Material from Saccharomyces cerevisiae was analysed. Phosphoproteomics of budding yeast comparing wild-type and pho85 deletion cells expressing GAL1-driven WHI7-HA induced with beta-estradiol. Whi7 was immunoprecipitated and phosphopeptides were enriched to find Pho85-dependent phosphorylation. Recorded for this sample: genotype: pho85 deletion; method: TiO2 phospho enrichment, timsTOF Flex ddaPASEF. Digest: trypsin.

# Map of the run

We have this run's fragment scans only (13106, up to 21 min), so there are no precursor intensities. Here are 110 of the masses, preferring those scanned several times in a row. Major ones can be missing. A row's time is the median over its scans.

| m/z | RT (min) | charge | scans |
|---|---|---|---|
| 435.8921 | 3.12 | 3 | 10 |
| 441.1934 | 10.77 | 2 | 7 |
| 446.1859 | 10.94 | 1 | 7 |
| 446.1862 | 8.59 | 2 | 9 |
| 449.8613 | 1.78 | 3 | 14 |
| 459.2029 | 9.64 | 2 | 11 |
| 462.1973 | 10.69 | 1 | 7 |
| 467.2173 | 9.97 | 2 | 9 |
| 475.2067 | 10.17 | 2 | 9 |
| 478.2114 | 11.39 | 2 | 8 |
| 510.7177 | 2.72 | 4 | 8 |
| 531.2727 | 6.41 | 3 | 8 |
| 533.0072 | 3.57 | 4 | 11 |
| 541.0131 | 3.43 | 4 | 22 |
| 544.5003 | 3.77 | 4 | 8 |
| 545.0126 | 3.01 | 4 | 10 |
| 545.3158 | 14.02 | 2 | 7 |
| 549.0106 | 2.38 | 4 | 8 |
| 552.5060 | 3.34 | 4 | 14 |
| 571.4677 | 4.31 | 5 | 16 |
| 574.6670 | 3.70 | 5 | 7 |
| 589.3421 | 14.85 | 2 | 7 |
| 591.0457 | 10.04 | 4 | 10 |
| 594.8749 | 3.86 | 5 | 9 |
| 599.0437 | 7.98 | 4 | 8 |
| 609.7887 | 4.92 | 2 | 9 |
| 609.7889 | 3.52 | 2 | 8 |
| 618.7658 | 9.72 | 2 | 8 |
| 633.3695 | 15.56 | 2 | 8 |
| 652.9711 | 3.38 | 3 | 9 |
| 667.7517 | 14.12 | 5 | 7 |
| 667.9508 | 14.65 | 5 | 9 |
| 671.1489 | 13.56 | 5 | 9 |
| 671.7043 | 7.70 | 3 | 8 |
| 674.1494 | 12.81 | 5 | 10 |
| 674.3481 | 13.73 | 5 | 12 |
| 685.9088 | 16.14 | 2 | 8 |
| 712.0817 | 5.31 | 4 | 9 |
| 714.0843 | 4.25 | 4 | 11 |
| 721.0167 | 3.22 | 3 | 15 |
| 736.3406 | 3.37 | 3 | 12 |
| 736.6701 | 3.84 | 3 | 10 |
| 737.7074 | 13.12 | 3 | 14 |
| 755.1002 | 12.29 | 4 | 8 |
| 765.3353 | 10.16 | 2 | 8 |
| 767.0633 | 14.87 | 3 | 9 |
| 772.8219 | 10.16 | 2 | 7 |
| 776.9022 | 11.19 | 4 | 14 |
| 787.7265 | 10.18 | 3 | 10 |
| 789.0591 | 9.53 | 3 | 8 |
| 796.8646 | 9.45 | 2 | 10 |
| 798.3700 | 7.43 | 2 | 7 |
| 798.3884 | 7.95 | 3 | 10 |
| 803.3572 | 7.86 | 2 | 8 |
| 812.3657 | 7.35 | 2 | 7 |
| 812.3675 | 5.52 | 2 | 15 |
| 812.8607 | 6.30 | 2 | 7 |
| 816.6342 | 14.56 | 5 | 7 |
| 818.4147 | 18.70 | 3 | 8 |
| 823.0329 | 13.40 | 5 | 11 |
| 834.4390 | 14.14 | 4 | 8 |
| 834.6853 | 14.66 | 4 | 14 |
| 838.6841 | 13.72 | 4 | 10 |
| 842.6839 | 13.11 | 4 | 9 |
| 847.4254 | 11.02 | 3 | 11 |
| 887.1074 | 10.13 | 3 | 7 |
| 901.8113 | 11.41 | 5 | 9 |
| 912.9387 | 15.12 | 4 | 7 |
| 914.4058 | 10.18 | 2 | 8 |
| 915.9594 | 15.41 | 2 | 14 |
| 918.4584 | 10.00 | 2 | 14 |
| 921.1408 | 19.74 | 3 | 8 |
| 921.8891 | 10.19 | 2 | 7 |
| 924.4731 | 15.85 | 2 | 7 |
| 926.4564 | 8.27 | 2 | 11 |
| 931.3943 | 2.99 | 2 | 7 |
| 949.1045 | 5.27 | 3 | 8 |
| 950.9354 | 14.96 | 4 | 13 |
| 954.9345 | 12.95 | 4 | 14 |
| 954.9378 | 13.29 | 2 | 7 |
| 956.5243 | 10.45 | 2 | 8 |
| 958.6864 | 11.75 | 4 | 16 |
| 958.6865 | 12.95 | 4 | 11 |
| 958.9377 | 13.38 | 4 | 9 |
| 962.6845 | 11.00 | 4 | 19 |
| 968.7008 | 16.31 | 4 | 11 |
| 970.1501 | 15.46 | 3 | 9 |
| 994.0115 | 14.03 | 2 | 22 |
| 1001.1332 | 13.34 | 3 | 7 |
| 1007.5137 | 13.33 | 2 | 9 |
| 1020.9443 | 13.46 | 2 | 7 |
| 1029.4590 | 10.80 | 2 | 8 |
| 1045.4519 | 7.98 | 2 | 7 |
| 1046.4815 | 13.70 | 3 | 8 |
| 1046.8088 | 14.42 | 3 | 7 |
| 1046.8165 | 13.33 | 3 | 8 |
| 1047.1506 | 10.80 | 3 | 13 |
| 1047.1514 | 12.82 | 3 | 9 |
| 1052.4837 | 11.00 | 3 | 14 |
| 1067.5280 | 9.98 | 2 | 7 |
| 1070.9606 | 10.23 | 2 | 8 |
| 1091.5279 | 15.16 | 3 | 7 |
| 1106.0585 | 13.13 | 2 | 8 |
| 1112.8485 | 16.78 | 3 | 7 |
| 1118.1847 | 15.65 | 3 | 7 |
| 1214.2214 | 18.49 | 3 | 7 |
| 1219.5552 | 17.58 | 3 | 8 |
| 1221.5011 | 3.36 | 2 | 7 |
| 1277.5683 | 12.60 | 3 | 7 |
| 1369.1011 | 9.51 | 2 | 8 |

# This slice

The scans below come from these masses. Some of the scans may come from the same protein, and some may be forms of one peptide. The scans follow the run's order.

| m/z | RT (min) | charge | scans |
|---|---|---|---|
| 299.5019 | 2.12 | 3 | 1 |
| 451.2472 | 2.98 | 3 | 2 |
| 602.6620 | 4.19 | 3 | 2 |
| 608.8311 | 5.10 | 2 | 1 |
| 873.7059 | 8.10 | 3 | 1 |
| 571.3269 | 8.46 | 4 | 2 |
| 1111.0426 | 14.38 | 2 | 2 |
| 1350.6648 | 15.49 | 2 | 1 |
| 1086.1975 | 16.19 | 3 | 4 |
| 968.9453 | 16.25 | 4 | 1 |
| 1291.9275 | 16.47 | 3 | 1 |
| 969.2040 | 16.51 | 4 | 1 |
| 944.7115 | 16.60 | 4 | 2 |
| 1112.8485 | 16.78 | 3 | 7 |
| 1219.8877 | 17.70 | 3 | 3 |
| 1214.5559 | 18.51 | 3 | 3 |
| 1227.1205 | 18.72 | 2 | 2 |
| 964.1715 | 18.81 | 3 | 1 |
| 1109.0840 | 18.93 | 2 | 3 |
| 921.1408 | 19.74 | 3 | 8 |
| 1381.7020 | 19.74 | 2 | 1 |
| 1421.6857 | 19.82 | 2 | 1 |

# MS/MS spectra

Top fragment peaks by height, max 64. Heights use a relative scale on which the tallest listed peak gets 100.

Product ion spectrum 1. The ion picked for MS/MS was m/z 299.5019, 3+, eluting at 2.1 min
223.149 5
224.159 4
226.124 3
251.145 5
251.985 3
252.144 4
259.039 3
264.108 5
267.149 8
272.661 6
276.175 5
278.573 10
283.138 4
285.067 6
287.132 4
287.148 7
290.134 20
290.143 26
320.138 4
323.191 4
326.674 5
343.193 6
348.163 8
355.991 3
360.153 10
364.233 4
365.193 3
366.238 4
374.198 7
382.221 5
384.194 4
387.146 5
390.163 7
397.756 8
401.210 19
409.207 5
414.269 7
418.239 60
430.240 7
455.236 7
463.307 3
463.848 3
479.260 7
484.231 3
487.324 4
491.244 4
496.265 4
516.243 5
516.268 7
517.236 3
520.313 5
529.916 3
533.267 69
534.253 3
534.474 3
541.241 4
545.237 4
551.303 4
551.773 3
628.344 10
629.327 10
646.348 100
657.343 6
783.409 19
Fragment assignments:
| m/z | ion |
|---|---|
| 290.143 | y2 +DR |
| 418.239 | y3 +K |
| 533.267 | y4 +D |
| 646.348 | y5 +L |
| 783.409 | y6 +H |
| 251.145 | b2 +LH |
| 364.233 | b3 +L |
| 479.260 | b4 +D |
| 401.210 | y3-NH3 |
| 516.243 | y4-NH3 |
| 628.344 | y5-H2O |
| 629.327 | y5-NH3 |
Suggested sequence: LHLDKDR
Match probability: 98%
Source protein: Large ribosomal subunit protein uL24B (RPL26B, P53221) (or a close relative)

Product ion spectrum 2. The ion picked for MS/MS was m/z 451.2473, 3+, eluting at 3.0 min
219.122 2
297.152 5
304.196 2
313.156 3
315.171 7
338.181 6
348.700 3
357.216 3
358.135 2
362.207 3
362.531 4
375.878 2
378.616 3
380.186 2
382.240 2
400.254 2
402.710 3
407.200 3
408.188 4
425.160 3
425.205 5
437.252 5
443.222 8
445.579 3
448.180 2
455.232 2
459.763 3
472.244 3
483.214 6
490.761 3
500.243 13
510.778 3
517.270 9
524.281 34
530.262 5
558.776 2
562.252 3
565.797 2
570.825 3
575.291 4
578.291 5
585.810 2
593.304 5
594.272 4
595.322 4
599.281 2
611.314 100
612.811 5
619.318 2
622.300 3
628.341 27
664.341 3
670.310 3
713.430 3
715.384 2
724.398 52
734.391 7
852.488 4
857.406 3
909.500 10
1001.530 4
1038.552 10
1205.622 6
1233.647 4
Fragment assignments:
| m/z | ion |
|---|---|
| 338.181 | y2 +YR |
| 437.252 | y3 +V |
| 524.281 | y4 +S |
| 611.314 | y5 +S |
| 724.398 | y6 +I |
| 852.488 | y7 +K |
| 909.500 | y8 +G |
| 1038.552 | y9 +E |
| 443.222 | b4 |
| 500.243 | b5 +G |
| 628.341 | b6 +K |
| 593.304 | y5-H2O |
| 510.778 | y9-H2O++ |
| 575.291 | y10-NH3++ |
| 1205.622 | y11-H2O |
| 297.152 | b3-NH3 |
| 483.214 | b5-NH3 |
| 362.207 | b7-H2O++ |
Suggested sequence: KGQEGKISSVYR
Match probability: 99%
Source protein: Large ribosomal subunit protein uL24B (RPL26B, P53221) (or a close relative)

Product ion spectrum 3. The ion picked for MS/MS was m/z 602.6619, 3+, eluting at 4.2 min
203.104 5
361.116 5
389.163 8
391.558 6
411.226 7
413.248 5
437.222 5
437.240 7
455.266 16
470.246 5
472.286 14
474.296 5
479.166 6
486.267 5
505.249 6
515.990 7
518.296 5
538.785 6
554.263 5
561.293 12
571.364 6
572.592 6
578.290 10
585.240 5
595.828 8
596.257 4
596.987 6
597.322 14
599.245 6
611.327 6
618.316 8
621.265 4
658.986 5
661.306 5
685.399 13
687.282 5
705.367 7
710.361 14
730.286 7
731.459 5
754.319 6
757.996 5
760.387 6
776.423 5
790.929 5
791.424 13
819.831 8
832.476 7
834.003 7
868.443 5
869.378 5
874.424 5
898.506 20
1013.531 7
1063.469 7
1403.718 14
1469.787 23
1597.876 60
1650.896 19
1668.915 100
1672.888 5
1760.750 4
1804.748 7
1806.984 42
Fragment assignments:
| m/z | ion |
|---|---|
| 472.286 | y4 |
| 571.364 | y5 +V |
| 685.399 | y6 +N |
| 898.506 | y8 +NV |
| 1013.531 | y9 +D |
| 1469.787 | y13 |
| 1597.876 | y14 +K |
| 1668.915 | y15 +A |
| 561.293 | b10++ |
| 618.316 | b11++ +N |
| 455.266 | y4-NH3 |
| 790.929 | y14-NH3++ |
| 1650.896 | y15-H2O |
| 776.423 | b7-NH3 |
| 1403.718 | b13-H2O |
| 596.987 | precursor-NH3+++ |
Suggested sequence: HAKSNRVDNVNVSPLR
Match probability: 99%
Source protein: Protein SRL3 (SRL3, P36167)

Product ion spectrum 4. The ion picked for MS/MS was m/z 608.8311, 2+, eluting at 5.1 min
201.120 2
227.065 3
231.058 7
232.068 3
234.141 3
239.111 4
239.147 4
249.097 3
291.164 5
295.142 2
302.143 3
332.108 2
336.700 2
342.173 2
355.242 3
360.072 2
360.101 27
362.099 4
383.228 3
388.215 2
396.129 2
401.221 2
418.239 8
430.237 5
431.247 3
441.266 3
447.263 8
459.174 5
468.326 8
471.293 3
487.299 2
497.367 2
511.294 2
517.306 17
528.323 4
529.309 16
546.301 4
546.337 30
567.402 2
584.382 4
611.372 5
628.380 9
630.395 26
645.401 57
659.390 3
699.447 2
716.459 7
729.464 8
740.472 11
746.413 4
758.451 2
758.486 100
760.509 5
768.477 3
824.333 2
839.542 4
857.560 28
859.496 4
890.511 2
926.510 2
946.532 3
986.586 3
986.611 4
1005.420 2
Fragment assignments:
| m/z | ion |
|---|---|
| 234.141 | y2 +SK |
| 291.164 | y3 +G |
| 447.263 | y4 +R |
| 546.337 | y5 +V |
| 645.401 | y6 +V |
| 758.486 | y7 +L |
| 857.560 | y8 +V |
| 986.611 | y9 +E |
| 231.058 | b2 +DD |
| 360.101 | b3 +E |
| 459.174 | b4 +V |
| 926.510 | b8 |
| 430.237 | y4-NH3 |
| 528.323 | y5-H2O |
| 529.309 | y5-NH3 |
| 628.380 | y6-NH3 |
| 740.472 | y7-H2O |
| 839.542 | y8-H2O |
| 332.108 | a3 |
| 355.242 | int(VVR) |
| 441.266 | int(EVLV) |
| 468.326 | int(LVVR) |
Suggested sequence: DDEVLVVRGSK
Match probability: 99%
Source protein: Large ribosomal subunit protein uL24B (RPL26B, P53221) (or a close relative)

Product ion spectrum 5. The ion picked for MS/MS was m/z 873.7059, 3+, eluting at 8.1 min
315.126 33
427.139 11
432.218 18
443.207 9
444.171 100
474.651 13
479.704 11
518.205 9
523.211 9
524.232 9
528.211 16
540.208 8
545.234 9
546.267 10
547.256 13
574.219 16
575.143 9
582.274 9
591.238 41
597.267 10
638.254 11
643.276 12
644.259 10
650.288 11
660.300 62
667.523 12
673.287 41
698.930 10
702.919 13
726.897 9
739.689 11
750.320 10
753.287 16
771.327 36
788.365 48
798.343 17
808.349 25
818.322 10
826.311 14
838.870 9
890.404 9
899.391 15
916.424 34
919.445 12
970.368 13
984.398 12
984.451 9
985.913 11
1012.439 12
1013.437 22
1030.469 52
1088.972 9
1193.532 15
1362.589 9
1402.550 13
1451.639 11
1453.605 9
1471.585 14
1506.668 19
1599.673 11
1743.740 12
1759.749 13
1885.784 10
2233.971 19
Fragment assignments:
| m/z | ion |
|---|---|
| 432.218 | y3 +QER |
| 546.267 | y4 +N |
| 660.300 | y5 +N |
| 788.365 | y6 +Q |
| 916.424 | y7 +Q |
| 1030.469 | y8 +N |
| 1193.532 | y9 +Y |
| 597.267 | y9++ |
| 1506.668 | y12 +QGQ |
| 315.126 | b3 +[Acetyl]-SAN |
| 444.171 | b4 +E |
| 591.238 | b5 +F |
| 643.276 | y5-NH3 |
| 771.327 | y6-NH3 |
| 899.391 | y7-NH3 |
| 1012.439 | y8-H2O |
| 1013.437 | y8-NH3 |
| 427.139 | b4-NH3 |
| 574.219 | b5-NH3 |
Suggested sequence: [Acetyl]-SANEFYSSGQQGQYNQQNNQER
Match probability: 99%
Source protein: Uncharacterized protein YNL208W (YNL208W, P40159)

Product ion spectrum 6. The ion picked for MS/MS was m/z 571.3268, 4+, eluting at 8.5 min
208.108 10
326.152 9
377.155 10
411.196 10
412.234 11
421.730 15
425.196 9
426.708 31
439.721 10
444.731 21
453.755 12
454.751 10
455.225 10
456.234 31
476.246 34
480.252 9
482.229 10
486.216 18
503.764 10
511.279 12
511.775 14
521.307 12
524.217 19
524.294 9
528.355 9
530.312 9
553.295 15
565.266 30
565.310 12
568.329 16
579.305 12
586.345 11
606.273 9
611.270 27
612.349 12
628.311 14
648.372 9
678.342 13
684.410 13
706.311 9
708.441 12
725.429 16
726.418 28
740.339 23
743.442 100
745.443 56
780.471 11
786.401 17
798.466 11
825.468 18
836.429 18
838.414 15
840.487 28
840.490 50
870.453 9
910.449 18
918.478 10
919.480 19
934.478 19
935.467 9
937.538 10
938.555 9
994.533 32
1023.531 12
Fragment assignments:
| m/z | ion |
|---|---|
| 743.442 | y6 |
| 840.490 | y7 +P |
| 937.538 | y8 +P |
| 426.708 | b7++ |
| 476.246 | b8++ +V |
| 511.775 | b9++ +A |
| 725.429 | y6-H2O |
| 726.418 | y6-NH3 |
| 412.234 | y7-NH3++ |
| 934.478 | b8-NH3 |
| 553.295 | int(PPTEK) |
Suggested sequence: LSKEHEQVALIPPPPTEKIR
Match probability: 90%
Source protein: Protein SRL3 (SRL3, P36167)

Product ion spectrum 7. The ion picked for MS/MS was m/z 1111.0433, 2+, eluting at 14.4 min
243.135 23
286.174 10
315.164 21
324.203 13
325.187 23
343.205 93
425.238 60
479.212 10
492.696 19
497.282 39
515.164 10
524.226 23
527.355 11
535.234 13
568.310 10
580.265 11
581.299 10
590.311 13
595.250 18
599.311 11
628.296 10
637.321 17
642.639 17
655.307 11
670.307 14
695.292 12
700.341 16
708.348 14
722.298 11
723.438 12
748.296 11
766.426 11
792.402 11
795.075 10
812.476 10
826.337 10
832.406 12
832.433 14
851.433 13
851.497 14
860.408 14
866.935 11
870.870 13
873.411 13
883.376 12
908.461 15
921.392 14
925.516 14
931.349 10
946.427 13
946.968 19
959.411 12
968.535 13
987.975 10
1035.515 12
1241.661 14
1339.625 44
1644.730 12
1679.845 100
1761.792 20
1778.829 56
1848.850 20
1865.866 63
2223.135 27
Fragment assignments:
| m/z | ion |
|---|---|
| 343.205 | y3 +PAR |
| 524.226 | y4 +T[Phospho] |
| 595.250 | y5 +A |
| 708.348 | y6 +L |
| 908.461 | y8 +SL |
| 1339.625 | y12 |
| 670.307 | y12++ |
| 1778.829 | y16 |
| 1865.866 | y17 +S |
| 243.135 | b2 +EL |
| 497.282 | y5-H3PO4 |
| 723.438 | y7-H3PO4 |
| 1241.661 | y12-H3PO4 |
| 792.402 | y15-H3PO4++ |
| 1761.792 | y16-NH3 |
| 1848.850 | y17-NH3 |
| 425.238 | b4-H2O |
| 637.321 | b6-NH3 |
| 1679.845 | b16-H2O |
| 315.164 | int(NSL) |
| 325.187 | int(PNL) |
Suggested sequence: ELISPNLDTESNSLLAT[Phospho]PAR
Match probability: 99%
Source protein: Protein SRL3 (SRL3, P36167)

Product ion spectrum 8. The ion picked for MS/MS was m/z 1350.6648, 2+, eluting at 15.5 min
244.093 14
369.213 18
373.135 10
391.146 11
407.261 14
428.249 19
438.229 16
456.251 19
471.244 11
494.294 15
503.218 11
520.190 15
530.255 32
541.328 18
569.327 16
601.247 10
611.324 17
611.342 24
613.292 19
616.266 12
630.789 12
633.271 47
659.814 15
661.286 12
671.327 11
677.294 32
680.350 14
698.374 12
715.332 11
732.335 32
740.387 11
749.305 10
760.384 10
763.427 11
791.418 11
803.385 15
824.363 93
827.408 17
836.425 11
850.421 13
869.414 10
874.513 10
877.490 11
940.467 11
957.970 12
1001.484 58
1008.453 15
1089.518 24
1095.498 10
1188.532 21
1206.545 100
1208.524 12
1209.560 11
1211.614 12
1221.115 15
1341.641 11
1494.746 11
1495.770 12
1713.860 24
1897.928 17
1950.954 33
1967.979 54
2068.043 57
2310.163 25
Fragment assignments:
| m/z | ion |
|---|---|
| 391.146 | y3 +EEN |
| 520.190 | y4 +E |
| 633.271 | y5 +I |
| 732.335 | y6 +V |
| 803.385 | y7 +A |
| 1001.484 | y9 +PT |
| 1494.746 | y14 |
| 530.255 | b5 |
| 677.294 | b6 +M[Oxidation] |
| 824.363 | b7 +F |
| 1008.453 | b9 +PS |
| 1206.545 | b11 +PT |
| 850.421 | b16++ |
| 1897.928 | b18 +PT |
| 2068.043 | b20 +AV |
| 2310.163 | b22 +IE |
| 244.093 | y2-H2O |
| 373.135 | y3-H2O |
| 613.292 | b6-CH4SO |
| 1188.532 | b11-H2O |
| 940.467 | b18-H2O++ |
| 1950.954 | b19-H2O |
| 1211.614 | b23-NH3++ |
| 1341.641 | precursor-H2O++ |
| 369.213 | int(PTAV) |
| 471.244 | int(VIEE) |
| 494.294 | int(PPLVS) |
| 611.342 | int(PTAVIE) |
Suggested sequence: SKNAEM[Oxidation]FPSPTPPLVSPTAVIEEEN
Match probability: 90%
Source protein: Protein SRL3 (SRL3, P36167)

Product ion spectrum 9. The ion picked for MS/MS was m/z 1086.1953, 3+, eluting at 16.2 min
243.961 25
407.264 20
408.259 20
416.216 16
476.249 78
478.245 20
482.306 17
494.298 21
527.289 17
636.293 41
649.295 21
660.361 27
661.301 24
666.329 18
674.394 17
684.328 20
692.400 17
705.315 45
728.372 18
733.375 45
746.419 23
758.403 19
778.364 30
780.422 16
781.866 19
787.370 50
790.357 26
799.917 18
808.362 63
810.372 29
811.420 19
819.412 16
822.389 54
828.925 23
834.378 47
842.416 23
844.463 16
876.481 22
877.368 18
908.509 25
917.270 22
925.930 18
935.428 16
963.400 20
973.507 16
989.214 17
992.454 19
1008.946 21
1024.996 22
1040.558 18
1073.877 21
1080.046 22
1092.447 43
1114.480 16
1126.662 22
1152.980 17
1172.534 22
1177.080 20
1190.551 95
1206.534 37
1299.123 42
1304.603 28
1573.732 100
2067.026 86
Fragment assignments:
| m/z | ion |
|---|---|
| 476.249 | y4 |
| 705.315 | y6 +ND |
| 963.400 | y8 +EE |
| 1092.447 | y9 +E |
| 1304.603 | y11 +VI |
| 1573.732 | y14 +PTA |
| 787.370 | y14++ |
| 2067.026 | y19 |
| 661.301 | b6 |
| 808.362 | b7 +F |
| 992.454 | b9 +PS |
| 1190.551 | b11 +PT |
| 842.416 | b16++ |
| 778.364 | y14-H2O++ |
| 1024.996 | y19-H2O++ |
| 790.357 | b7-H2O |
| 1172.534 | b11-H2O |
| 684.328 | b13-NH3++ |
| 407.264 | int(PPLV) |
| 494.298 | int(PPLVS) |
Suggested sequence: SKNAEMFPSPTPPLVSPTAVIEEENDDSVR
Match probability: 90%
Source protein: Protein SRL3 (SRL3, P36167)

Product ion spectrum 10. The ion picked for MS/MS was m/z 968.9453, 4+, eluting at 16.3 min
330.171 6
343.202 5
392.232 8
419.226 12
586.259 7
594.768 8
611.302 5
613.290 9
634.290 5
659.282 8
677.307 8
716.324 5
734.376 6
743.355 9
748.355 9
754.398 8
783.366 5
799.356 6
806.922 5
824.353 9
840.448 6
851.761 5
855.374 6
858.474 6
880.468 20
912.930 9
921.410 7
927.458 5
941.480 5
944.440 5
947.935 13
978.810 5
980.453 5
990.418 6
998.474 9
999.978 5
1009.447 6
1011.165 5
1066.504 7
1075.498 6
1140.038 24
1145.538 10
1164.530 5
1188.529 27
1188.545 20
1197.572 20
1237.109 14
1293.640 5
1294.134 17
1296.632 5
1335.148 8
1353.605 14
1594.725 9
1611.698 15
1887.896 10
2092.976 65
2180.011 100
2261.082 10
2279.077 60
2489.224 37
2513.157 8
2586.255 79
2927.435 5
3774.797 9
Fragment assignments:
| m/z | ion |
|---|---|
| 880.468 | y7 |
| 1353.605 | y11 |
| 677.307 | y11++ |
| 1611.698 | y13 +EE |
| 947.935 | y16++ +AVI |
| 998.474 | y17++ +T |
| 2092.976 | y18 +P |
| 2180.011 | y19 +S |
| 2279.077 | y20 +V |
| 1140.038 | y20++ |
| 2489.224 | y22 +PL |
| 2586.255 | y23 +P |
| 1293.640 | y23++ |
| 330.171 | b3 +SKN |
| 824.353 | b7 |
| 921.410 | b8 +P |
| 2261.082 | b21 |
| 1335.148 | y24-H2O++ |
| 613.290 | b6-CH4SO |
| 659.282 | b6-H2O |
| 990.418 | b9-H3PO4 |
| 1188.529 | b11-H3PO4 |
| 594.768 | b11-H3PO4++ |
| 748.355 | b14-H3PO4++ |
| 980.453 | b18-H2O++ |
| 1294.134 | y23++ 13C |
Suggested sequence: SKNAEM[Oxidation]FPS[Phospho]PTPPLVSPTAVIEEENDDSVREFSR with an M+1 precursor
Match probability: 60%
Alternatives: SKNAEM[Oxidation]FPSPT[Phospho]PPLVSPTAVIEEENDDSVREFSR with an M+1 precursor - 30%
The fragments leave the site open.
Source protein: Protein SRL3 (SRL3, P36167)

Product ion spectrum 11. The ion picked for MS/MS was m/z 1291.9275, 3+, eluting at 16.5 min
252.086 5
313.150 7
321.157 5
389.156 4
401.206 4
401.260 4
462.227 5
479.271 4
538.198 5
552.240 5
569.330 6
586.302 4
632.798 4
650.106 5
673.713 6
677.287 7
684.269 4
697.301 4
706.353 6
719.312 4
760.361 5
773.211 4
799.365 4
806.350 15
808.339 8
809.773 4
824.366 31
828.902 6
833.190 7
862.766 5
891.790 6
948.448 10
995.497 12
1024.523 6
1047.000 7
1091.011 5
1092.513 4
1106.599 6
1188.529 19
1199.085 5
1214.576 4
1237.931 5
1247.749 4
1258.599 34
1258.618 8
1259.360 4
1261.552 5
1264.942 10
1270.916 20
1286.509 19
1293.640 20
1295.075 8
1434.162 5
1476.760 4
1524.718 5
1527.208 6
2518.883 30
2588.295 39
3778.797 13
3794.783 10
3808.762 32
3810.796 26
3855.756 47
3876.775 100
Fragment assignments:
| m/z | ion |
|---|---|
| 995.497 | y8 |
| 806.350 | y13++ |
| 1047.000 | y18++ |
| 1293.640 | y23++ |
| 1524.718 | y27++ |
| 677.287 | b6 |
| 824.366 | b7 +F |
| 1286.509 | b11 |
| 1092.513 | y9-H2O |
| 313.150 | b3-NH3 |
| 760.361 | b7-CH4SO |
| 1188.529 | b11-H3PO4 |
| 1258.599 | precursor-H3PO4+++ |
Suggested sequence: SKNAEM[Oxidation]FPSPT[Phospho]PPLVSPTAVIEEENDDSVREFSR with an M+2 precursor
Match probability: 35%
Alternatives: SKNAEM[Oxidation]FPS[Phospho]PTPPLVSPTAVIEEENDDSVREFSR with an M+2 precursor - 25%
The fragments leave the site open.
Source protein: Protein SRL3 (SRL3, P36167), if the peptide is right

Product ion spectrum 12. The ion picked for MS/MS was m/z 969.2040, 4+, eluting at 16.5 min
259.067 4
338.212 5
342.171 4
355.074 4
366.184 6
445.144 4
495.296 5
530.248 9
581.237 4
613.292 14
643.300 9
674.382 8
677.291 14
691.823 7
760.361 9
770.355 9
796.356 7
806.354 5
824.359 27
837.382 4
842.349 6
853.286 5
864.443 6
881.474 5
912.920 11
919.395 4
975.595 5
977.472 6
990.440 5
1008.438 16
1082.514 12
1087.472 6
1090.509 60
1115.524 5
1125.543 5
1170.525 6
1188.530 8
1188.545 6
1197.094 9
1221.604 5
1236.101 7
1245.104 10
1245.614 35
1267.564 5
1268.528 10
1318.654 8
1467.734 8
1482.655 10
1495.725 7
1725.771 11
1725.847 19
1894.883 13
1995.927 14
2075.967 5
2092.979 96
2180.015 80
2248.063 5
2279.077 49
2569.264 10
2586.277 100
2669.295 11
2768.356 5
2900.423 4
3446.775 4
Fragment assignments:
| m/z | ion |
|---|---|
| 1482.655 | y12 |
| 806.354 | y13++ +E |
| 1894.883 | y16 +AVI |
| 1995.927 | y17 +T |
| 2092.979 | y18 +P |
| 2180.015 | y19 +S |
| 1090.509 | y19++ |
| 2279.077 | y20 +V |
| 760.361 | y20+++ |
| 1245.104 | y22++ +PL |
| 2586.277 | y23 +P |
| 530.248 | b5 |
| 677.291 | b6 +M[Oxidation] |
| 824.359 | b7 +F |
| 1008.438 | b9 +PS |
| 977.472 | y8-H2O |
| 2075.967 | y18-NH3 |
| 1236.101 | y22-H2O++ |
| 2569.264 | y23-NH3 |
| 2669.295 | y24-H3PO4 |
| 613.292 | b6-CH4SO |
| 990.440 | b9-H2O |
| 1087.472 | b10-H2O |
| 1188.530 | b11-H3PO4 |
| 643.300 | b12-H3PO4++ |
| 691.823 | b13-H3PO4++ |
| 1495.725 | b14-H3PO4 |
| 1245.614 | y22++ 13C |
Suggested sequence: SKNAEM[Oxidation]FPSPT[Phospho]PPLVSPTAVIEEENDDSVREFSR with an M+2 precursor
Match probability: 85%
Source protein: Protein SRL3 (SRL3, P36167)

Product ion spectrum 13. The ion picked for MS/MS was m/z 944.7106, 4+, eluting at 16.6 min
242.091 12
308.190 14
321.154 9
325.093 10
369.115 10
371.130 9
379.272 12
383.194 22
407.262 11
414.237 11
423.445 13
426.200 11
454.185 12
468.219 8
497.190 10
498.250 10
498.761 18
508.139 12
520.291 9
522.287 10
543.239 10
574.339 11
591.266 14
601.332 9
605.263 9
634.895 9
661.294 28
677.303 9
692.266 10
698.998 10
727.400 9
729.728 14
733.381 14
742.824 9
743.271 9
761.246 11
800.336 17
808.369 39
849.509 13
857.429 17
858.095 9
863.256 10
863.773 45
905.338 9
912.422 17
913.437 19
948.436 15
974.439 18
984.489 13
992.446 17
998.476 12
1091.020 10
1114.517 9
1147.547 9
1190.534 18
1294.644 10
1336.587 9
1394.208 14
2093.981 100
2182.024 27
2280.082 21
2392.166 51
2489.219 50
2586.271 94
Against scan 9, the neutral mass is about 519.25 Da heavier. Shared peaks include scan 9's b6, b7, b9 and b11. Shifted by that mass: that scan's y19 to 2586.271 (y23 here).
Fragment assignments:
| m/z | ion |
|---|---|
| 498.250 | y8++ |
| 677.303 | y11++ +END |
| 912.422 | y15++ |
| 998.476 | y17++ +TA |
| 2392.166 | y21 |
| 2489.219 | y22 +P |
| 2586.271 | y23 +P |
| 661.294 | b6 |
| 808.369 | b7 +F |
| 992.446 | b9 +PS |
| 1190.534 | b11 +PT |
| 1336.587 | y11-NH3 |
| 974.439 | b9-H2O |
| 383.194 | int(PSPT) |
Suggested sequence: SKNAEMFPSPTPPLVSPTAVIEEENDDSVREFSR
Match probability: 90%
Source protein: Protein SRL3 (SRL3, P36167)

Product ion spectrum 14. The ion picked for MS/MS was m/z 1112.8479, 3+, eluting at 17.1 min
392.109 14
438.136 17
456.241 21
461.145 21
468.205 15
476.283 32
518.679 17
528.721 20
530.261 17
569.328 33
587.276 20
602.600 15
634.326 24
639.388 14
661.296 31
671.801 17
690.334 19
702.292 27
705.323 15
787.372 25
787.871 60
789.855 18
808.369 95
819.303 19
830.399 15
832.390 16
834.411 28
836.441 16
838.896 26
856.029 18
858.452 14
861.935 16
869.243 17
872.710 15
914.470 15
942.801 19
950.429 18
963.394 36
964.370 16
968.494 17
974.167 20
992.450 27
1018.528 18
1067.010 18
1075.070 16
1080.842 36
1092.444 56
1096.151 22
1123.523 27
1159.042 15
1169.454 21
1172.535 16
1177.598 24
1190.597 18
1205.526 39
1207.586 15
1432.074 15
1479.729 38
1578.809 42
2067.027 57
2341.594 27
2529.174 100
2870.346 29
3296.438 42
Against scan 9, this peptide measures about 79.96 Da heavier. Recurring here: that scan's b6, b7, b9, y6, y8, y9, y14++ and y19.
Fragment assignments:
| m/z | ion |
|---|---|
| 705.323 | y6 |
| 963.394 | y8 +EE |
| 1092.444 | y9 +E |
| 1205.526 | y10 +I |
| 787.372 | y14++ |
| 2067.027 | y19 |
| 2529.174 | y23 |
| 530.261 | b5 |
| 661.296 | b6 +M |
| 808.369 | b7 +F |
| 992.450 | b9 +PS |
| 838.896 | b15++ |
| 1172.535 | b11-H3PO4 |
| 1479.729 | b14-H3PO4 |
| 1578.809 | b15-H3PO4 |
Suggested sequence: SKNAEMFPSPT[Phospho]PPLVSPTAVIEEENDDSVR
Match probability: 85%
Alternatives: SKNAEMFPS[Phospho]PTPPLVSPTAVIEEENDDSVR - 5%
The fragments leave the site open.
Source protein: Protein SRL3 (SRL3, P36167)

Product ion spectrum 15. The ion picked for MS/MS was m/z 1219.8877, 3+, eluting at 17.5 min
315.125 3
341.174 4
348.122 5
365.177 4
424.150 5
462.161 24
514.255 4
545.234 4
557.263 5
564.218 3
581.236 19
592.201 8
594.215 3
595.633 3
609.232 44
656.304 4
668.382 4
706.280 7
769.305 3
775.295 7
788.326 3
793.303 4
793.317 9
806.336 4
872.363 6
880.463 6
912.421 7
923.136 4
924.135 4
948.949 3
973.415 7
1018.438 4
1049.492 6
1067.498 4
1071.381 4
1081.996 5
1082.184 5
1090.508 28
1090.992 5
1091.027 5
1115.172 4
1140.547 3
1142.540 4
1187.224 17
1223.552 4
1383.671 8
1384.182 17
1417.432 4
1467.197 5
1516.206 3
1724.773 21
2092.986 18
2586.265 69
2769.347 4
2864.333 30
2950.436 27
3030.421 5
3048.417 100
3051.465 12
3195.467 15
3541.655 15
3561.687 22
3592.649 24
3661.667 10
Fragment assignments:
| m/z | ion |
|---|---|
| 880.463 | y7 |
| 806.336 | y13++ |
| 1724.773 | y14 +I |
| 912.421 | y15++ +V |
| 2092.986 | y18 +PTA |
| 1090.508 | y19++ +S |
| 2586.265 | y23 |
| 2864.333 | y25 +PT[Phospho] |
| 3048.417 | y27 +PS |
| 3195.467 | y28 +F |
| 315.125 | b3 +NAE |
| 462.161 | b4 +M[Oxidation] |
| 609.232 | b5 +F |
| 706.280 | b6 +P |
| 793.317 | b7 +S |
| 1071.381 | b9 +PT[Phospho] |
| 1081.996 | y19-NH3++ |
| 1383.671 | y25-H3PO4++ |
| 2950.436 | y27-H3PO4 |
| 3030.421 | y27-H2O |
| 1516.206 | y27-NH3++ |
| 545.234 | b5-CH4SO |
| 592.201 | b5-NH3 |
| 872.363 | b8-H2O |
| 973.415 | b9-H3PO4 |
| 581.236 | a5 |
| 348.122 | int(AEM[Oxidation]) |
| 424.150 | int(EM[Oxidation]F) |
| 1384.182 | y25-H3PO4++ 13C |
Suggested sequence: NAEM[Oxidation]FPSPT[Phospho]PPLVSPTAVIEEENDDSVREFSR with an M+1 precursor
Match probability: 90%
Source protein: Protein SRL3 (SRL3, P36167)

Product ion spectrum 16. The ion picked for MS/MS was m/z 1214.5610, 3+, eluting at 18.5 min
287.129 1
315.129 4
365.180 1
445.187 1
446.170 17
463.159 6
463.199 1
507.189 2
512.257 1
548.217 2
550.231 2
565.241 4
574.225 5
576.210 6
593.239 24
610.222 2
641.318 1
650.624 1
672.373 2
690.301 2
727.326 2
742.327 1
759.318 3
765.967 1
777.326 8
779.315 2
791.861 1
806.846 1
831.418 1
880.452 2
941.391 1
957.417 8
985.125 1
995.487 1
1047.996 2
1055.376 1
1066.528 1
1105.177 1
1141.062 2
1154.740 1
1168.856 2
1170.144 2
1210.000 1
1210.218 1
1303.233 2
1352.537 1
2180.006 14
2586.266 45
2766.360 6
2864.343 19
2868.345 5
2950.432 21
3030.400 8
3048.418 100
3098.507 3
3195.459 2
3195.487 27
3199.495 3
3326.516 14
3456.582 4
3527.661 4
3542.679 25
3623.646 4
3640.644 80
Fragment assignments:
| m/z | ion |
|---|---|
| 880.452 | y7 |
| 995.487 | y8 +D |
| 2180.006 | y19 |
| 2586.266 | y23 |
| 2864.343 | y25 +PT[Phospho] |
| 3048.418 | y27 +PS |
| 3195.487 | y28 +F |
| 3326.516 | y29 +M |
| 315.129 | b3 +NAE |
| 446.170 | b4 +M |
| 593.239 | b5 +F |
| 690.301 | b6 +P |
| 777.326 | b7 +S |
| 1055.376 | b9 +PT[Phospho] |
| 2766.360 | y25-H3PO4 |
| 2950.432 | y27-H3PO4 |
| 3030.400 | y27-H2O |
| 576.210 | b5-NH3 |
| 759.318 | b7-H2O |
| 957.417 | b9-H3PO4 |
| 565.241 | a5 |
| 3640.644 | precursor |
| 463.159 | int(PSPT[Phospho]) |
| 463.199 | int(MFPS) |
Suggested sequence: NAEMFPSPT[Phospho]PPLVSPTAVIEEENDDSVREFSR with an M+1 precursor
Match probability: 85%
Source protein: Protein SRL3 (SRL3, P36167)

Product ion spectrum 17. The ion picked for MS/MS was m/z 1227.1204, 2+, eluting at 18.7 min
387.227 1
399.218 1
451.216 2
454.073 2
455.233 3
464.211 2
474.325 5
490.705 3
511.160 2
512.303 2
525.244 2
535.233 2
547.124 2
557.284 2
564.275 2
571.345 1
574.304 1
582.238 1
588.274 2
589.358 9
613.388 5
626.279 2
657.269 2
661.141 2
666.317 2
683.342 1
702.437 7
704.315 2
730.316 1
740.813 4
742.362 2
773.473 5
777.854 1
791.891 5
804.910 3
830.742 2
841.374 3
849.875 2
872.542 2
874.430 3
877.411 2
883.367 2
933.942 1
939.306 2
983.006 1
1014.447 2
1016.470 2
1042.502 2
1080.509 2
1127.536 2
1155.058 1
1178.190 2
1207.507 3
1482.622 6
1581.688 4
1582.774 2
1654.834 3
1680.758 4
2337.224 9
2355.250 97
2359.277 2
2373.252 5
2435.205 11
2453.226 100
Fragment assignments:
| m/z | ion |
|---|---|
| 474.325 | y4 |
| 589.358 | y5 +D |
| 702.437 | y6 +I |
| 773.473 | y7 +A |
| 872.542 | y8 +V |
| 1482.622 | b12 |
| 1581.688 | b13 +V |
| 1680.758 | b14 +V |
| 571.345 | y5-H2O |
| 455.233 | b4-H2O |
| 1014.447 | b9-H3PO4 |
| 1127.536 | b10-H3PO4 |
| 1207.507 | b10-H2O |
| 564.275 | b10-H3PO4++ |
| 742.362 | b13-H3PO4++ |
| 1582.774 | b14-H3PO4 |
| 791.891 | b14-H3PO4++ |
| 2453.226 | precursor |
Suggested sequence: RTQSTQENS[Phospho]LQEVVAIDTLLK
Match probability: 40%
Alternatives: RTQS[Phospho]TQENSLQEVVAIDTLLK - 25%; RT[Phospho]QSTQENSLQEVVAIDTLLK - 15%; RTQST[Phospho]QENSLQEVVAIDTLLK - 10%
The fragments leave the site open.
Source protein: Protein SRL3 (SRL3, P36167)

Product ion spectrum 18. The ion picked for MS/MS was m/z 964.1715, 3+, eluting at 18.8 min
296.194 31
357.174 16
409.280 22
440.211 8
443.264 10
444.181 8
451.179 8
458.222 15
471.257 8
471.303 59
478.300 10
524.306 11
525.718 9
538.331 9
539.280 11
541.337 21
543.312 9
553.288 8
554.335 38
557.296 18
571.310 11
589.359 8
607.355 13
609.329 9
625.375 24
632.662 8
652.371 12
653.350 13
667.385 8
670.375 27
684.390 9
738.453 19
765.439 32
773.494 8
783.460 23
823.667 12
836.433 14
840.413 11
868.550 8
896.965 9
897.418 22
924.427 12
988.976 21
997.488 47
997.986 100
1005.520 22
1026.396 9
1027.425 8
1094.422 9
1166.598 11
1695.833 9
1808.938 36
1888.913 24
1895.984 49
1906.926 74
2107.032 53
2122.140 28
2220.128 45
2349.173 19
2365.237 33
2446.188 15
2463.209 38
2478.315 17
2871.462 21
Fragment assignments:
| m/z | ion |
|---|---|
| 471.303 | y4 |
| 836.433 | y7 +LAT[Phospho] |
| 1695.833 | y15 |
| 1906.926 | y17 +PN |
| 997.488 | y18++ +S |
| 2107.032 | y19 +I |
| 2220.128 | y20 +L |
| 2349.173 | y21 +E |
| 2463.209 | y22 +N |
| 541.337 | b5 |
| 670.375 | b6 +E |
| 783.460 | b7 +L |
| 554.335 | y5-H3PO4 |
| 625.375 | y6-H3PO4 |
| 738.453 | y7-H3PO4 |
| 1808.938 | y17-H3PO4 |
| 1888.913 | y17-H2O |
| 1895.984 | y18-H3PO4 |
| 988.976 | y18-NH3++ |
| 2122.140 | y20-H3PO4 |
| 2365.237 | y22-H3PO4 |
| 2446.188 | y22-NH3 |
| 2478.315 | y23-H3PO4 |
| 296.194 | b3-H2O |
| 409.280 | b4-H2O |
| 524.306 | b5-NH3 |
| 652.371 | b6-H2O |
| 653.350 | b6-NH3 |
| 357.174 | int(INE) |
| 440.211 | int(PNLD) |
| 458.222 | int(TINE) |
| 997.986 | y18++ 13C |
Suggested sequence: VLTINELISPNLDTESNSLLAT[Phospho]PARK with an M+1 precursor
Match probability: 90%
Source protein: Protein SRL3 (SRL3, P36167)

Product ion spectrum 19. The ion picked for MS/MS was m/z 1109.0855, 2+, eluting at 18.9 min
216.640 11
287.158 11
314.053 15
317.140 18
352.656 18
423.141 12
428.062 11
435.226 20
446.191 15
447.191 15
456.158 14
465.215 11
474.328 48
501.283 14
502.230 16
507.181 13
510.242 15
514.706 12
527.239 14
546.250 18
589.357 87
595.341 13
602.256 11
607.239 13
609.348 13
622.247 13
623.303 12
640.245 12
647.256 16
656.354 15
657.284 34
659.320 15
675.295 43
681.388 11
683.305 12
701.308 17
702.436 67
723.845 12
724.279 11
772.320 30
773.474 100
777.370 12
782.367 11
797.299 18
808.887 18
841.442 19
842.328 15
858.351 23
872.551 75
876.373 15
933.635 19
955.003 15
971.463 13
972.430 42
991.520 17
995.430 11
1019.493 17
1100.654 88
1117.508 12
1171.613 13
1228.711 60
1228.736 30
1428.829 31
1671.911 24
Fragment assignments:
| m/z | ion |
|---|---|
| 474.328 | y4 |
| 589.357 | y5 +D |
| 702.436 | y6 +I |
| 773.474 | y7 +A |
| 872.551 | y8 +V |
| 1100.654 | y10 +EV |
| 1228.711 | y11 +Q |
| 1428.829 | y13 +SL |
| 1671.911 | y15 +EN |
| 546.250 | b5 |
| 675.295 | b6 +E |
| 876.373 | b8 +NS |
| 1117.508 | b10 +LQ |
| 657.284 | b6-H2O |
| 858.351 | b8-H2O |
| 972.430 | b9-NH3 |
| 446.191 | int(STQE) |
Suggested sequence: TQSTQENSLQEVVAIDTLLK
Match probability: 99%
Source protein: Protein SRL3 (SRL3, P36167)

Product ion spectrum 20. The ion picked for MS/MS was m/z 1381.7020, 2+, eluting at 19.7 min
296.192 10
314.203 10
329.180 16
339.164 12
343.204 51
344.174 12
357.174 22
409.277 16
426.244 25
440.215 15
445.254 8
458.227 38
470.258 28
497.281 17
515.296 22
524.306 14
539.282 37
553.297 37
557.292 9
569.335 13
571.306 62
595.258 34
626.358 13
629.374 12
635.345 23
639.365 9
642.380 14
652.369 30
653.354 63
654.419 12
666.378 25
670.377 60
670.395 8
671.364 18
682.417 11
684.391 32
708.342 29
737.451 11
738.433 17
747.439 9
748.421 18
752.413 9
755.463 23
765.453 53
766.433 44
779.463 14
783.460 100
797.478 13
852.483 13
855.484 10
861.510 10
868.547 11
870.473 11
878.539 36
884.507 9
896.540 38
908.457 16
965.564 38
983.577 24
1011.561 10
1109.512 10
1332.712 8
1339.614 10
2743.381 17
Fragment assignments:
| m/z | ion |
|---|---|
| 343.204 | y3 +PAR |
| 595.258 | y5 +AT[Phospho] |
| 708.342 | y6 +L |
| 908.457 | y8 +SL |
| 1339.614 | y12 |
| 314.203 | b3 +VLT |
| 670.377 | b6 +INE |
| 783.460 | b7 +L |
| 896.540 | b8 +I |
| 983.577 | b9 +S |
| 426.244 | y4-H3PO4 |
| 497.281 | y5-H3PO4 |
| 1011.561 | y10-H3PO4 |
| 296.192 | b3-H2O |
| 409.277 | b4-H2O |
| 524.306 | b5-NH3 |
| 652.369 | b6-H2O |
| 653.354 | b6-NH3 |
| 765.453 | b7-H2O |
| 766.433 | b7-NH3 |
| 878.539 | b8-H2O |
| 965.564 | b9-H2O |
| 642.380 | a6 |
| 755.463 | a7 |
| 868.547 | a8 |
| 329.180 | int(TIN) |
| 339.164 | int(INE-H2O) |
| 357.174 | int(INE) |
| 440.215 | int(PNLD) |
| 470.258 | int(INEL) |
Suggested sequence: VLTINELISPNLDTESNSLLAT[Phospho]PAR with an M+1 precursor
Match probability: 80%
Alternatives: VLTINELISPN[Deamidated]LDTESNSLLAT[Phospho]PAR - 20%
Either deamidation, or the instrument picked a heavier isotope.
Source protein: Protein SRL3 (SRL3, P36167)

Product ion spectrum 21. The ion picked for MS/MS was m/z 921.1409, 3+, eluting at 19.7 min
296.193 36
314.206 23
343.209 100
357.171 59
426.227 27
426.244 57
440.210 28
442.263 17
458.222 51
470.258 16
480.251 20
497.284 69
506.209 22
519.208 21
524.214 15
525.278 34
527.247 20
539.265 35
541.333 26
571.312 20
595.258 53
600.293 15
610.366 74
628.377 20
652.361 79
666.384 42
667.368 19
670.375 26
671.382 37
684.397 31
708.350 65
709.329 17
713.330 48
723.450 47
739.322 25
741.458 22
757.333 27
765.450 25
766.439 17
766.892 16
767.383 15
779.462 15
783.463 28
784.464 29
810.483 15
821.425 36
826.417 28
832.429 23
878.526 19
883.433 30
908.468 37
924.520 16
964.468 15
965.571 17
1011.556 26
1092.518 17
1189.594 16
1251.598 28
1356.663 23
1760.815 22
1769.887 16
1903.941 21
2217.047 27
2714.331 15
Against scan 7, this peptide measures about 540.33 Da heavier. Recurring here: that scan's y3, y4, y5, y6 and y8. Moved by the same mass: scan 7's b2 to 783.463 (b7 here).
Fragment assignments:
| m/z | ion |
|---|---|
| 343.209 | y3 +PAR |
| 524.214 | y4 +T[Phospho] |
| 595.258 | y5 +A |
| 708.350 | y6 +L |
| 821.425 | y7 +L |
| 908.468 | y8 +S |
| 314.206 | b3 +VLT |
| 541.333 | b5 +IN |
| 670.375 | b6 +E |
| 783.463 | b7 +L |
| 426.244 | y4-H3PO4 |
| 506.209 | y4-H2O |
| 497.284 | y5-H3PO4 |
| 610.366 | y6-H3PO4 |
| 723.450 | y7-H3PO4 |
| 810.483 | y8-H3PO4 |
| 924.520 | y9-H3PO4 |
| 1011.556 | y10-H3PO4 |
| 1092.518 | y10-NH3 |
| 1356.663 | y13-H3PO4 |
| 1760.815 | y16-H2O |
| 296.193 | b3-H2O |
| 652.361 | b6-H2O |
| 765.450 | b7-H2O |
| 766.439 | b7-NH3 |
| 878.526 | b8-H2O |
| 965.571 | b9-H2O |
| 440.210 | int(PNLD) |
| 442.263 | int(LTIN) |
| 458.222 | int(TINE) |
| 470.258 | int(INEL) |
Suggested sequence: VLTINELISPNLDTESNSLLAT[Phospho]PAR
Match probability: 99%
Source protein: Protein SRL3 (SRL3, P36167)

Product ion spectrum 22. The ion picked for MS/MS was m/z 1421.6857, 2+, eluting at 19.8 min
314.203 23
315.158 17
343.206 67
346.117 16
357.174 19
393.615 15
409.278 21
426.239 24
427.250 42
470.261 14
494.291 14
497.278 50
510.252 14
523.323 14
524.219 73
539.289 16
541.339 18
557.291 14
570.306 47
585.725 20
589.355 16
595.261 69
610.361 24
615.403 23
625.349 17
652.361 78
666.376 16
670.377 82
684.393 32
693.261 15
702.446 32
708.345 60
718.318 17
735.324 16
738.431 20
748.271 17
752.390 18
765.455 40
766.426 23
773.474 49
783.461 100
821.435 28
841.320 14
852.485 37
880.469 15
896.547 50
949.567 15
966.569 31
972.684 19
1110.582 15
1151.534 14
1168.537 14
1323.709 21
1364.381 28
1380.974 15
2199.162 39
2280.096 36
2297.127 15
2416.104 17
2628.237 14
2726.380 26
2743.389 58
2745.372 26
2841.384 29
Fragment assignments:
| m/z | ion |
|---|---|
| 343.206 | y3 +PAR |
| 524.219 | y4 +T[Phospho] |
| 595.261 | y5 +A |
| 708.345 | y6 +L |
| 821.435 | y7 +L |
| 314.203 | b3 +VLT |
| 541.339 | b5 +IN |
| 670.377 | b6 +E |
| 783.461 | b7 +L |
| 896.547 | b8 +I |
| 426.239 | y4-H3PO4 |
| 497.278 | y5-H3PO4 |
| 610.361 | y6-H3PO4 |
| 409.278 | b4-H2O |
| 523.323 | b5-H2O |
| 652.361 | b6-H2O |
| 765.455 | b7-H2O |
| 766.426 | b7-NH3 |
| 966.569 | b9-NH3 |
| 2841.384 | precursor |
| 357.174 | int(INE) |
| 470.261 | int(INEL) |
Suggested sequence: VLTINELISPNLDT[Phospho]ESNSLLAT[Phospho]PAR with an M+1 precursor
Match probability: 65%
Alternatives: VLTINELISPNLDTES[Phospho]NSLLAT[Phospho]PAR with an M+1 precursor - 15%
The fragments leave the site open.
Source protein: Protein SRL3 (SRL3, P36167), if the peptide is right

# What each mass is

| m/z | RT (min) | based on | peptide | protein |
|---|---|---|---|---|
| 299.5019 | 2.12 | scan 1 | LHLDKDR | RPL26B (or a close relative) |
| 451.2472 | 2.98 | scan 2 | KGQEGKISSVYR | RPL26B (or a close relative) |
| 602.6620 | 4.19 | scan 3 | HAKSNRVDNVNVSPLR | SRL3 |
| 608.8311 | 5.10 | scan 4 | DDEVLVVRGSK | RPL26B (or a close relative) |
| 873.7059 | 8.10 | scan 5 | [Acetyl]-SANEFYSSGQQGQYNQQNNQER | YNL208W |
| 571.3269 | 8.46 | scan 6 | LSKEHEQVALIPPPPTEKIR | SRL3 |
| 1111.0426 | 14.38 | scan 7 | ELISPNLDTESNSLLAT[Phospho]PAR | SRL3 |
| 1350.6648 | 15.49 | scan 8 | SKNAEM[Oxidation]FPSPTPPLVSPTAVIEEEN | SRL3 |
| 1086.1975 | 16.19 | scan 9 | SKNAEMFPSPTPPLVSPTAVIEEENDDSVR | SRL3 |
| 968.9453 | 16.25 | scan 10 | SKNAEM[Oxidation]FPS[Phospho]PTPPLVSPTAVIEEENDDSVREFSR with an M+1 precursor (site uncertain) | SRL3 |
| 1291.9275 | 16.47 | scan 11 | SKNAEM[Oxidation]FPSPT[Phospho]PPLVSPTAVIEEENDDSVREFSR with an M+2 precursor (only a guess) | SRL3, if the peptide is right |
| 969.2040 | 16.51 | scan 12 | SKNAEM[Oxidation]FPSPT[Phospho]PPLVSPTAVIEEENDDSVREFSR with an M+2 precursor | SRL3 |
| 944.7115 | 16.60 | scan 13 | SKNAEMFPSPTPPLVSPTAVIEEENDDSVREFSR | SRL3 |
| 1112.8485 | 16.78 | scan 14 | SKNAEMFPSPT[Phospho]PPLVSPTAVIEEENDDSVR (site uncertain) | SRL3 |
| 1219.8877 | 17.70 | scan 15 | NAEM[Oxidation]FPSPT[Phospho]PPLVSPTAVIEEENDDSVREFSR with an M+1 precursor | SRL3 |
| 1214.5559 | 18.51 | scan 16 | NAEMFPSPT[Phospho]PPLVSPTAVIEEENDDSVREFSR with an M+1 precursor | SRL3 |
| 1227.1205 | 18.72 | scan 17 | RTQSTQENS[Phospho]LQEVVAIDTLLK (site uncertain) | SRL3 |
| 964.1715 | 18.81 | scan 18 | VLTINELISPNLDTESNSLLAT[Phospho]PARK with an M+1 precursor | SRL3 |
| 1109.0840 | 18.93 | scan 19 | TQSTQENSLQEVVAIDTLLK | SRL3 |
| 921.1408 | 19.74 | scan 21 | VLTINELISPNLDTESNSLLAT[Phospho]PAR | SRL3 |
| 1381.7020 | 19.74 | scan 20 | VLTINELISPNLDTESNSLLAT[Phospho]PAR with an M+1 precursor (uncertain) | SRL3 |
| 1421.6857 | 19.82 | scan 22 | VLTINELISPNLDT[Phospho]ESNSLLAT[Phospho]PAR with an M+1 precursor (uncertain) | SRL3, if the peptide is right |

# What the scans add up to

- Scans 1, 2 and 4: 3 peptides of Large ribosomal subunit protein uL24B (RPL26B, P53221). These scans cover residues 53-75 and 109-115 of its 127 residues. Each could also come from a close relative.
- Scans 3, 6, 7, 8, 9, 10, 12, 13, 14, 15, 16, 17, 18, 19, 20 and 21: 11 peptides of Protein SRL3 (SRL3, P36167). These scans cover residues 19-44, 90-123, 136-155, 200-215 and 221-241 of its 246 residues. Scans 11 and 22 may belong here too.